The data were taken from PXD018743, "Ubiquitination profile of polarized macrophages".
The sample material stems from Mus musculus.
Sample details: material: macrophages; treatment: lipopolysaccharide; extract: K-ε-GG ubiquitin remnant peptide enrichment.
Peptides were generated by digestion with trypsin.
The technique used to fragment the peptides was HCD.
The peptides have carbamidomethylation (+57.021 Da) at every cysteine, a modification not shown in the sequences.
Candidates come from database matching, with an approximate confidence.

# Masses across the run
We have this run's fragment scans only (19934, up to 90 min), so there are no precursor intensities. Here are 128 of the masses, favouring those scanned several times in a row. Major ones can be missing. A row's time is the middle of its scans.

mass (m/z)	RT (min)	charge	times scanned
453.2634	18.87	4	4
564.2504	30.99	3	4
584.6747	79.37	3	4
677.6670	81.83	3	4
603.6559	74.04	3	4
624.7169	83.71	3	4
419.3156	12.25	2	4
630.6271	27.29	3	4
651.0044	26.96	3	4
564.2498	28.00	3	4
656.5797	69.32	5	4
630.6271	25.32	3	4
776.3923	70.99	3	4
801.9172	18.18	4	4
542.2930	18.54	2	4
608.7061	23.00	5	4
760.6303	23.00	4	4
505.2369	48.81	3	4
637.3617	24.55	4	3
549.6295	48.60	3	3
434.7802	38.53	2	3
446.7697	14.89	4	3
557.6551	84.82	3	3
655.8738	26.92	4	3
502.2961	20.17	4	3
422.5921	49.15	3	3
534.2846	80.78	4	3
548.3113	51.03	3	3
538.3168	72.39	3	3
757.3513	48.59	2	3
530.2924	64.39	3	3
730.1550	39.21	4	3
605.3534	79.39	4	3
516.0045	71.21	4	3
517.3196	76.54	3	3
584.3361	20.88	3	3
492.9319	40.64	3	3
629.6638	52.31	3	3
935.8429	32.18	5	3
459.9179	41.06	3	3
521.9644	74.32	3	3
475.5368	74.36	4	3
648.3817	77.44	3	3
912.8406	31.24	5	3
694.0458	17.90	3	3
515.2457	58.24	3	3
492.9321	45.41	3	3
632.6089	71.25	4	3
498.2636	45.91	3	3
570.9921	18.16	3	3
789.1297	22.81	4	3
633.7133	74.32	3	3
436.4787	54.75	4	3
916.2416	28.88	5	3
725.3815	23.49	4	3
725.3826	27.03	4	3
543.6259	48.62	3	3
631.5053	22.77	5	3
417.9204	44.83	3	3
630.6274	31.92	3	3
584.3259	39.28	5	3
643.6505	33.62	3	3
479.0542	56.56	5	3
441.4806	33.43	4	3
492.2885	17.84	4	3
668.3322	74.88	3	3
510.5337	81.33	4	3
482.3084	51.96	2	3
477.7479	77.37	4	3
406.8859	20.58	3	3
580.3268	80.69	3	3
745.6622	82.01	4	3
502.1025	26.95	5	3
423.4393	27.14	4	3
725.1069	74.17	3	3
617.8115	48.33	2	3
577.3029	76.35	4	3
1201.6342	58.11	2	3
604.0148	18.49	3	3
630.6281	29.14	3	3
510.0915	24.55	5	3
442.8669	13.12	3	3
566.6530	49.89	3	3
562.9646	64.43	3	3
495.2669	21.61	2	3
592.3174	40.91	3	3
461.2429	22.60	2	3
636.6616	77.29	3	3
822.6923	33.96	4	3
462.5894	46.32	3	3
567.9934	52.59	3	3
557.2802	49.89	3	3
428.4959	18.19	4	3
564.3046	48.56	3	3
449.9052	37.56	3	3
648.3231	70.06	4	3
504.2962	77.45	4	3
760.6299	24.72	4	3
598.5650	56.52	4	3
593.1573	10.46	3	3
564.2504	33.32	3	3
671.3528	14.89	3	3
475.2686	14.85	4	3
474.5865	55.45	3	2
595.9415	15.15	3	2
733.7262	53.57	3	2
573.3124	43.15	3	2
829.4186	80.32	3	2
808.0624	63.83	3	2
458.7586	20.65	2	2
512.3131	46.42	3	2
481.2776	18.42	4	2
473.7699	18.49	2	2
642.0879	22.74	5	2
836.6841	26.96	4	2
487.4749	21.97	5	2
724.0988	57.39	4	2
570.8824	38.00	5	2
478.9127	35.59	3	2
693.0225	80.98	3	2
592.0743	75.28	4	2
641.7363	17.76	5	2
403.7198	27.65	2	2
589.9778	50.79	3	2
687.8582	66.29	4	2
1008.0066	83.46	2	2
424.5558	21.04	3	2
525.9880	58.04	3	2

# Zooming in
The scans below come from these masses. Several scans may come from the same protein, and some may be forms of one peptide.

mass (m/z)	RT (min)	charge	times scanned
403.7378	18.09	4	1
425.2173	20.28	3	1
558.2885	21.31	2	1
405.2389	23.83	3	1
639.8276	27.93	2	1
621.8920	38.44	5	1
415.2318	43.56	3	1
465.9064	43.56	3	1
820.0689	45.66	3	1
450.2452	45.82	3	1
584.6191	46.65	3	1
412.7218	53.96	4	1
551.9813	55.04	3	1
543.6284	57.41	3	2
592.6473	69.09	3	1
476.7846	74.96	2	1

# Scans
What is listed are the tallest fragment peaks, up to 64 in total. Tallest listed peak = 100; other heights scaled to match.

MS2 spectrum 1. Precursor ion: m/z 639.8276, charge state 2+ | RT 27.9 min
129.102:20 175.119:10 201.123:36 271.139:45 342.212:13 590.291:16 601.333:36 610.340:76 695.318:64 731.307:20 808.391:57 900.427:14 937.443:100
Match: VK[GG]EIGSTMSGR (0.99)
Explained peaks: y1 175.119, b2 342.212, y10^2 590.291, y7 695.318, y8 808.391, y9 937.443

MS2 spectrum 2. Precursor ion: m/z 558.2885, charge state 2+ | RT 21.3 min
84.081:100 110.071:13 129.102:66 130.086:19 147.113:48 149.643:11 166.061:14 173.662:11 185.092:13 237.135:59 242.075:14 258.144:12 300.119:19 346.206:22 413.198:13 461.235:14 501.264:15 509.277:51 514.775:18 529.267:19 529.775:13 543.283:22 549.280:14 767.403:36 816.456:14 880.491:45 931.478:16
Match: SPDIEQGK[GG]K (0.90)
Explained peaks: immonium K-NH3 84.081, y1-H2O 129.102, y1-NH3 130.086, y1 147.113, b2 185.092, b3 300.119, b4 413.198, y8^2 514.775, precursor-H2O^2 549.280, y6 816.456, y7 931.478

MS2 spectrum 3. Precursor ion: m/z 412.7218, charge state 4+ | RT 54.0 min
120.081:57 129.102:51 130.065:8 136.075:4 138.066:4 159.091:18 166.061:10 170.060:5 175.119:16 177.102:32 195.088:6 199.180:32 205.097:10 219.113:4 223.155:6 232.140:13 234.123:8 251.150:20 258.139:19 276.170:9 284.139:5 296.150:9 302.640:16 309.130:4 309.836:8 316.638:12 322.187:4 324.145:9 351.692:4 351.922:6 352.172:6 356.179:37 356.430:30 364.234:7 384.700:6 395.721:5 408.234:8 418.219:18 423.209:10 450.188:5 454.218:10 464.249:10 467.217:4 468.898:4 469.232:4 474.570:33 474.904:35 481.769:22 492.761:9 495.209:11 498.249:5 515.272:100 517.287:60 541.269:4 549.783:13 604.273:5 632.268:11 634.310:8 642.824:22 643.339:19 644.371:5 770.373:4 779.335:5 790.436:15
Match: LLHWNGHFKPWGR (0.99)
Explained peaks: immonium F 120.081, immonium W 159.091, y1 175.119, int GH 195.088, a2 199.180, int LH-CO 223.155, y2 232.140, int LH 251.150, y4^2 258.139, int FK 276.170, int PW 284.139, int HW-CO 296.150, int NGH 309.130, y7^3 309.836, y5^2 322.187, int HW 324.145, y11^4 356.179, y11^4 iso1 356.430, b3 364.234, y6^2 395.721, y3 418.219, y7^2 464.249, y11^3 474.570, y11^3 iso1 474.904, y8^2 492.761, int HWNG 495.209, y4-NH3 498.249, y4 515.272, y9-NH3^2 541.269, y9^2 549.783, y10-NH3^2 634.310, y10^2 642.824, y6 790.436

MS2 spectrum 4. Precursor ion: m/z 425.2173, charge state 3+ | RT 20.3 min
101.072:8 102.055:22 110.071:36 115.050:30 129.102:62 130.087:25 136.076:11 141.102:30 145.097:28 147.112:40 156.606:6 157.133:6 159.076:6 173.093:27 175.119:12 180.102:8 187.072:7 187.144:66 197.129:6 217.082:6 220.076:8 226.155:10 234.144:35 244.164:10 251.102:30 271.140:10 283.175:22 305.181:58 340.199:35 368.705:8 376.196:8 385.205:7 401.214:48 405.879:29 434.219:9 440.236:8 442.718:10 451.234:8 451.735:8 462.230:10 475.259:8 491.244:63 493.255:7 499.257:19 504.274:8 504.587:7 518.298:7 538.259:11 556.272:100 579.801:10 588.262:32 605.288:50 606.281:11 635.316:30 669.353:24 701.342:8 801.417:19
Match: K[GG]PSELNGEASK (0.99)
Explained peaks: immonium E 102.055, y1-H2O 129.102, y1-NH3 130.087, y1 147.112, y2 234.144, y3 305.181, b2 340.199, y4 434.219, y5 491.244, b4-H2O 538.259, b4 556.272, y6-NH3 588.262, y6 605.288, b5 669.353, y7-NH3 701.342

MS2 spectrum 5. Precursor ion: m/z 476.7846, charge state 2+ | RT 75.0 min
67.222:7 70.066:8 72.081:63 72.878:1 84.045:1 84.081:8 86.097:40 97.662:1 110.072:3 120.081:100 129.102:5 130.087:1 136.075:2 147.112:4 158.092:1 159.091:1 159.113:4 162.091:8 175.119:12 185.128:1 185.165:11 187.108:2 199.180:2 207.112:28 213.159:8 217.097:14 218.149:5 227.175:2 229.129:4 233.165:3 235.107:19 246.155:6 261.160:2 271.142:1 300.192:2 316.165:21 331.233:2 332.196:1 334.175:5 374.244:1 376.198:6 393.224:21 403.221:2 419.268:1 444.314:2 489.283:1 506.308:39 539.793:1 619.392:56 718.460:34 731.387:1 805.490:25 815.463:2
Match: FSVLLFAR (0.99)
Explained peaks: immonium V 72.081, immonium L/I 86.097, immonium F 120.081, y1-NH3 158.092, int SV-CO 159.113, y1 175.119, int VL-CO 185.165, int SV 187.108, int LL-CO 199.180, a2 207.112, int VL 213.159, b2-H2O 217.097, int LL 227.175, y2-NH3 229.129, int LF-CO 233.165, b2 235.107, y2 246.155, int LF 261.160, int SVL 300.192, b3-H2O 316.165, int LFA 332.196, b3 334.175, int LLF 374.244, y3-NH3 376.198, y3 393.224, y4-NH3 489.283, y4 506.308, y5 619.392, y6 718.460, y7 805.490

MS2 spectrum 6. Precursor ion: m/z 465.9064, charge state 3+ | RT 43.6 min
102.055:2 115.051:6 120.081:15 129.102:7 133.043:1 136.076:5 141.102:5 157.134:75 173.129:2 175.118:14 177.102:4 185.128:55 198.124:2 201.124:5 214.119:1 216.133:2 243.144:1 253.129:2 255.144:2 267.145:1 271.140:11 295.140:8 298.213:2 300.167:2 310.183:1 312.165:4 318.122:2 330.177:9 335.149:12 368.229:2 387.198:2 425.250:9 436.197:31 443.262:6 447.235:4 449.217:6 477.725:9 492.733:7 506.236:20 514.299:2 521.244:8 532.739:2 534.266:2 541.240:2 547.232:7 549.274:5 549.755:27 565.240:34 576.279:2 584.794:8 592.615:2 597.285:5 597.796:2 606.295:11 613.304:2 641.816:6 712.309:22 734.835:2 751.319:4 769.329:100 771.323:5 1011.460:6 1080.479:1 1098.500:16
Match: LALSK[GG]GFETCR (0.99)
Explained peaks: immonium E 102.055, immonium F 120.081, immonium C(cam) 133.043, a2 157.134, int LS-CO 173.129, y1 175.118, b2 185.128, int LS 201.124, b3 298.213, int K[GG]G 300.167, int SK[GG]-H2O 312.165, y2-NH3 318.122, int SK[GG] 330.177, y2 335.149, int SK[GG]G 387.198, int LSK[GG]-H2O 425.250, y3 436.197, int LSK[GG] 443.262, int K[GG]GF 447.235, y7^2 506.236, int ALSK[GG] 514.299, int SK[GG]GF 534.266, y8-NH3^2 541.240, y4-H2O 547.232, y8^2 549.755, y4 565.240, int K[GG]GFE 576.279, y9-H2O^2 597.285, y9^2 606.295, y10^2 641.816, y5 712.309, y6-H2O 751.319, y6 769.329, y7 1011.460, y8-H2O 1080.479, y8 1098.500

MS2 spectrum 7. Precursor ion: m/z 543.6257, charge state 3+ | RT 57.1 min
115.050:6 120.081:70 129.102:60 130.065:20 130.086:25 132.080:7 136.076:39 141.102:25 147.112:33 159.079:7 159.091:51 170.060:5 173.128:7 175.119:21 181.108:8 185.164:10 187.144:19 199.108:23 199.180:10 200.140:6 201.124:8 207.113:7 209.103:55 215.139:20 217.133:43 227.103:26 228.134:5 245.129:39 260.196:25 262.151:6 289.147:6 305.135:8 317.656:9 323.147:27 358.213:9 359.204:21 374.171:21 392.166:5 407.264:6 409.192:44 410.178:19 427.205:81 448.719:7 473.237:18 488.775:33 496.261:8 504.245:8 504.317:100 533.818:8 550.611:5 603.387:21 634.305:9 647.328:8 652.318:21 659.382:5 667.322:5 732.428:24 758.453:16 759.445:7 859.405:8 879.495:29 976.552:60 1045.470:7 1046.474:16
Match: HANSK[GG]PFEVPFLK picked at isotope +1 (0.99)
Explained peaks: immonium F 120.081, y1-H2O 129.102, y1-NH3 130.086, y1 147.112, a2 181.108, b2 209.103, int PF-CO 217.133, int PF 245.129, y2 260.196, b3-H2O 305.135, b5-H2O^2 317.656, b3 323.147, int PFL 358.213, int PFE 374.171, b4-H2O 392.166, y3 407.264, b4 410.178, b7^2 448.719, int PFEV 473.237, y8^2 488.775, y4 504.317, y5 603.387, b5-H2O 634.305, b5 652.318, y6 732.428, y7 879.495, y8 976.552

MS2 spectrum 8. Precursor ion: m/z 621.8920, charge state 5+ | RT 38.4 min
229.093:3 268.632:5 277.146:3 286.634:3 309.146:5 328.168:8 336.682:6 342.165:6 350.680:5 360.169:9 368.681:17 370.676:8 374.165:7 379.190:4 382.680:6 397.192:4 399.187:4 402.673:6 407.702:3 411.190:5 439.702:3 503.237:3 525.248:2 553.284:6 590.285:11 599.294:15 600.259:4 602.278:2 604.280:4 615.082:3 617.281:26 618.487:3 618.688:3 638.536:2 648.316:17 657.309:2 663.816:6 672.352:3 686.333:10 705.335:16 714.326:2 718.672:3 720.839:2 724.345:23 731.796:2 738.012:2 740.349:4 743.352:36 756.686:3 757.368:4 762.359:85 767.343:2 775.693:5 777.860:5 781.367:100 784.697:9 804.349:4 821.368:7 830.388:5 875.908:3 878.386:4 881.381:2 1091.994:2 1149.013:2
Match: unidentified

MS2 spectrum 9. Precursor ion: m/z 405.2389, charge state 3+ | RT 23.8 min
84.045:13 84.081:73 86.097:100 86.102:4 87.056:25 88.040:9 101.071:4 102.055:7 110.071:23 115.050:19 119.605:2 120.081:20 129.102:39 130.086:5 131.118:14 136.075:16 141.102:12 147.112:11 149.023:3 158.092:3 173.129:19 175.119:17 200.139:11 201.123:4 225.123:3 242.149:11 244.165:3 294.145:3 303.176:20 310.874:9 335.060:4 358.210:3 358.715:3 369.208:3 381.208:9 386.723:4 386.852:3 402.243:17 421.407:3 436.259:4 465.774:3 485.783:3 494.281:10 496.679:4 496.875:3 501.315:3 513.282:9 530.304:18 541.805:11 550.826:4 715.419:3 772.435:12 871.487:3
Match: IQTVK[GG]QVQR (0.98)
Explained peaks: immonium Q-NH3 84.045, immonium L/I 86.097, immonium Q 101.071, y1-NH3 158.092, y1 175.119, b2-NH3 225.123, b2 242.149, y2 303.176, y5^2 386.723, y3 402.243, y6^2 436.259, y4-NH3 513.282, y4 530.304, y8-H2O^2 541.805, y5 772.435

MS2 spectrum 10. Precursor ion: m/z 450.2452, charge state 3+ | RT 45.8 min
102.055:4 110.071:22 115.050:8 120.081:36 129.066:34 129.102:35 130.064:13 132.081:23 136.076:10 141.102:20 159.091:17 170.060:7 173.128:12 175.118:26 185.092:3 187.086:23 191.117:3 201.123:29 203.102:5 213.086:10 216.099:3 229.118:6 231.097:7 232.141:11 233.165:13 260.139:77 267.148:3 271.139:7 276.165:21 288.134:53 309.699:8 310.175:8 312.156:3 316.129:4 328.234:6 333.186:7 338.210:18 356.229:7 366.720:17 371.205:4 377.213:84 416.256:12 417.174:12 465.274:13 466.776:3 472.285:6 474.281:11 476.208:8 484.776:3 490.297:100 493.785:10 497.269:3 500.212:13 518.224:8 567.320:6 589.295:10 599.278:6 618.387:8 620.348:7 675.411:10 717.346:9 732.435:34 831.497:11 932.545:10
Match: TWETVK[GG]LTTR (0.99)
Explained peaks: immonium E 102.055, immonium W 159.091, int TV-CO 173.128, y1 175.118, int TT-H2O 185.092, int TV 201.123, int TT 203.102, int ET-H2O 213.086, int ET 231.097, a2 260.139, y2 276.165, b2 288.134, int WE 316.129, int K[GG]L-CO 328.234, int K[GG]L 356.229, y5^2 366.720, y3 377.213, y6^2 416.256, b3 417.174, y7^2 466.776, y4-H2O 472.285, y4 490.297, b4-H2O 500.212, b4 518.224, b5-H2O 599.278, y5 732.435, y6 831.497, y7 932.545

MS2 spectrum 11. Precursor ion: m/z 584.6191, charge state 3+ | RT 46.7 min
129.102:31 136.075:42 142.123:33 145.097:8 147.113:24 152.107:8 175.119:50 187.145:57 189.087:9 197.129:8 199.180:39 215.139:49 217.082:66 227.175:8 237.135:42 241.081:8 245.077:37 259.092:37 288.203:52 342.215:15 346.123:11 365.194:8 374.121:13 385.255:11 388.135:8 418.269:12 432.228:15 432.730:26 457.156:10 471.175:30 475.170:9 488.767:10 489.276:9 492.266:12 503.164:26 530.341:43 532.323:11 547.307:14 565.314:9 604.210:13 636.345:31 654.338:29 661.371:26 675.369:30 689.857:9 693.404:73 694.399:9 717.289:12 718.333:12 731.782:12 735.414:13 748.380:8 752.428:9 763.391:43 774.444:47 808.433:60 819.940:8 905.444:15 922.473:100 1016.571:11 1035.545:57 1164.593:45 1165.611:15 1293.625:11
Match: ITDEEELNDYK[GG]LR (0.99)
Explained peaks: immonium Y 136.075, y1 175.119, a2 187.145, int TD-CO 189.087, b2-H2O 197.129, b2 215.139, int TD 217.082, int EE-H2O 241.081, int DE 245.077, int EE 259.092, y2 288.203, int TDE 346.123, int DEE 374.121, int EEE 388.135, int TDEE 475.170, int DEEE 503.164, y3 530.341, y4 693.404, b6 717.289, y5 808.433, y6-NH3 905.444, y6 922.473, y7 1035.545, y8 1164.593, y9 1293.625

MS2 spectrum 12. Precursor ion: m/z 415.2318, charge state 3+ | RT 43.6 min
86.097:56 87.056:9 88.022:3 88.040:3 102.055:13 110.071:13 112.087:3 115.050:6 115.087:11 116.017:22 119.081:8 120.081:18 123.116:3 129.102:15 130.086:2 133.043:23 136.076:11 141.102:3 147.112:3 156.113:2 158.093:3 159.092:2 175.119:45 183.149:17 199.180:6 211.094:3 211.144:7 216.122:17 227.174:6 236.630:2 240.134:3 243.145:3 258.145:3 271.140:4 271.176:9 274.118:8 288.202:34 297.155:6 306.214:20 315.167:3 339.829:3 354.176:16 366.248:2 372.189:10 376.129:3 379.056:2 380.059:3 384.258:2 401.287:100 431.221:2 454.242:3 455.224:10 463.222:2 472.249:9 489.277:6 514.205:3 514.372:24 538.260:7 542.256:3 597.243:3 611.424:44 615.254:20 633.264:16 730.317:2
Match: EK[GG]TCPLLLR (0.99)
Explained peaks: immonium L/I 86.097, a1 102.055, immonium R-NH3 112.087, immonium C(cam) 133.043, y1-NH3 158.093, y1 175.119, int PL-CO 183.149, int LL-CO 199.180, int PL 211.144, int LL 227.174, y2-NH3 271.176, y2 288.202, y5^2 306.214, b2-H2O 354.176, b2 372.189, y3-NH3 384.258, y3 401.287, b3-H2O 455.224, y4 514.372, y5 611.424, b4-H2O 615.254, b4 633.264, b5 730.317

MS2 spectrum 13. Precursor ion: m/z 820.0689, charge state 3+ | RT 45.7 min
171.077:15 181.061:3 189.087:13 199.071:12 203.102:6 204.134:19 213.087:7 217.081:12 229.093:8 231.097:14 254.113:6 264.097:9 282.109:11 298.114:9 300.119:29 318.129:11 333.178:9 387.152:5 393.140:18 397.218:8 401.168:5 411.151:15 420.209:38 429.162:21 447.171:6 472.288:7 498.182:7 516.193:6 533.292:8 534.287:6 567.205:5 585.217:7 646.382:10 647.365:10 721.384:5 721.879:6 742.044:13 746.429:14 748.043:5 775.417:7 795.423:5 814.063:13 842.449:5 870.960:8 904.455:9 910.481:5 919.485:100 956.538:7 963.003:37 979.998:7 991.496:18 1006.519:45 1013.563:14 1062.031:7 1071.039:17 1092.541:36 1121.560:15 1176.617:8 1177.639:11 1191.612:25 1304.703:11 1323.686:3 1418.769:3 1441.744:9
Match: ESTESSPGK[GG]HLVTSEELISEGK (0.99)
Explained peaks: a2 189.087, b2-H2O 199.071, int TE-CO 203.102, y2 204.134, int TE-H2O 213.087, b2 217.081, int TE 231.097, b3-H2O 300.119, b3 318.129, y3 333.178, int PGK[GG] 397.218, int ESSP 401.168, y4 420.209, b4-H2O 429.162, b4 447.171, b5-H2O 516.193, y5 533.292, y6 646.382, int PGK[GG]HL 647.365, y13^2 721.384, y13^2 iso1 721.879, int PGK[GG]HLV 746.429, y20^3 748.043, y7 775.417, precursor-H2O^3 814.063, y14^2 842.449, y15^2 870.960, y8 904.455, y16-H2O^2 910.481, y16^2 919.485, y17^2 963.003, y9 991.496, y18^2 1006.519, y19-H2O^2 1062.031, y19^2 1071.039, y10 1092.541, y20^2 1121.560, y11 1191.612, y12 1304.703, y13 1441.744

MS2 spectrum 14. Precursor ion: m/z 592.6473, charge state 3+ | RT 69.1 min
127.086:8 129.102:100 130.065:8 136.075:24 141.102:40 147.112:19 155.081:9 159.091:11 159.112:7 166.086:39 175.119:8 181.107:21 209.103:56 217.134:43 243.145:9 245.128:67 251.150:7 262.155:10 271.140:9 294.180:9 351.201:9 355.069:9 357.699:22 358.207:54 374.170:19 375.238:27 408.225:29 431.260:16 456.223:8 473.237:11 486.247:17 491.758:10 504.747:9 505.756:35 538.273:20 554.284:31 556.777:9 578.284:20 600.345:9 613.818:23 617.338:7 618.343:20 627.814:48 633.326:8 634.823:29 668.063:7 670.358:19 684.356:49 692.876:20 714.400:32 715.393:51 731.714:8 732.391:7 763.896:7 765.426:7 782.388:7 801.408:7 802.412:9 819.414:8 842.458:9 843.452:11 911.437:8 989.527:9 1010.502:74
Match: HANSKPFEVPFLK[GG]F picked at isotope +1 (0.99)
Explained peaks: y1 166.086, a2 181.107, b2 209.103, int PFE 374.170, y2 408.225, b8^2 456.223, int PFEV 473.237, b9^2 505.756, b5 538.273, b10^2 554.284, int PFLK[GG] 600.345, b11^2 627.814, b12^2 684.356, y5 765.426, b7 782.388, b8 911.437, b9 1010.502

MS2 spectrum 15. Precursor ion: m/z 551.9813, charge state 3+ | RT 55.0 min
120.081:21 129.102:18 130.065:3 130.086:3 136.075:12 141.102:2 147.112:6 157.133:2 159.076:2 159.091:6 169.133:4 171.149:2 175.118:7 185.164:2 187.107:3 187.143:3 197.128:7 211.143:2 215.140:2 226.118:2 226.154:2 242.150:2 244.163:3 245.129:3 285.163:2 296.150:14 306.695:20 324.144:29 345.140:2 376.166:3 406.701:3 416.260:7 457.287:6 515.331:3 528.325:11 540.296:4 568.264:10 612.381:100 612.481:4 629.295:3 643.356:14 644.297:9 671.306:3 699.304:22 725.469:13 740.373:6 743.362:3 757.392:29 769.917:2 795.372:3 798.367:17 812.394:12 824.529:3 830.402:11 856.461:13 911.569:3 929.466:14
Match: GK[GG]SADAVSVIPVLQR (0.99)
Explained peaks: int SA 159.076, int PV-CO 169.133, y1 175.118, int VS 187.107, int PV 197.128, int IP 211.143, int LQ 242.150, y5^2 306.695, int SADA 345.140, b8-H2O^2 406.701, y3 416.260, y4 515.331, y5 612.381, b6 644.297, y6 725.469, b7 743.362, b8-H2O 812.394, y7 824.529, b8 830.402, y8 911.569, b9 929.466
Likely also present: HWPFMVVNDAGRPK, 3+, precursor 551.95. Ions: y1 147.112, y2 244.163, b2 324.144, y4 457.287, y5 528.325, b4 568.264, b5 699.304, y7 757.392, y8 856.461

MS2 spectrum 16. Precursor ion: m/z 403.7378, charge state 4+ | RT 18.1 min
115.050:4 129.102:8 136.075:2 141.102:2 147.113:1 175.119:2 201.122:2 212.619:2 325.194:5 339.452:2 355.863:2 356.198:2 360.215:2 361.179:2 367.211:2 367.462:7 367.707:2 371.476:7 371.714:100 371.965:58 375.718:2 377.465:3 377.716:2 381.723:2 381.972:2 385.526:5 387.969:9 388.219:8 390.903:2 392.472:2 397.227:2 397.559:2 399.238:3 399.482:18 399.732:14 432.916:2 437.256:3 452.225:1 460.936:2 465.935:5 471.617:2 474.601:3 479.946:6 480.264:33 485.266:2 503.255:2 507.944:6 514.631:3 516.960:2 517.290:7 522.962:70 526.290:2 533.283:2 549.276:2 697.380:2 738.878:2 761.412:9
Match: unknown

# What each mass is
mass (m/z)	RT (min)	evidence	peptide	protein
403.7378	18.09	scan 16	unassigned	-
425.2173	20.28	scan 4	K[GG]PSELNGEASK	Cd44
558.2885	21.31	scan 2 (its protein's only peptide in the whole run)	SPDIEQGK[GG]K	Lca5 (rests on one peptide)
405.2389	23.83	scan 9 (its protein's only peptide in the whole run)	IQTVK[GG]QVQR	Lxn (rests on one peptide)
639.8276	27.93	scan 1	VK[GG]EIGSTMSGR	Sap18
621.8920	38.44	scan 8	unassigned	-
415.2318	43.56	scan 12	EK[GG]TCPLLLR	Sap18
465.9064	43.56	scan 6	LALSK[GG]GFETCR	Cd44
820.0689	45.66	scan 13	ESTESSPGK[GG]HLVTSEELISEGK	Nudt5
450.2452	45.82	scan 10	TWETVK[GG]LTTR	Nudt5
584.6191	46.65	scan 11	ITDEEELNDYK[GG]LR	Crnkl1
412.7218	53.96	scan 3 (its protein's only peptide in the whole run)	LLHWNGHFKPWGR	Glt8d1 (rests on one peptide)
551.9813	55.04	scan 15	GK[GG]SADAVSVIPVLQR	Nudt5
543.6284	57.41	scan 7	HANSK[GG]PFEVPFLK picked at isotope +1	Nudt5
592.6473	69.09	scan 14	HANSKPFEVPFLK[GG]F picked at isotope +1	Nudt5
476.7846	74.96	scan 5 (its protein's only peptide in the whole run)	FSVLLFAR	Otulin (rests on one peptide)

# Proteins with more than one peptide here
- Scans 1 and 12: 2 peptides of Histone deacetylase complex subunit SAP18 (Sap18, O55128). These scans cover residues 23-31 and 103-113 of its 153 residues.
- Scans 4 and 6: 2 peptides of CD44 antigen (Cd44, P15379). These scans cover residues 70-80 and 731-741 of its 778 residues.
- Scans 7, 10, 13, 14 and 15: 5 peptides of ADP-sugar pyrophosphatase (Nudt5, Q9JKX6). These scans cover residues 5-26, 44-53, 55-69 and 205-218 of its 218 residues.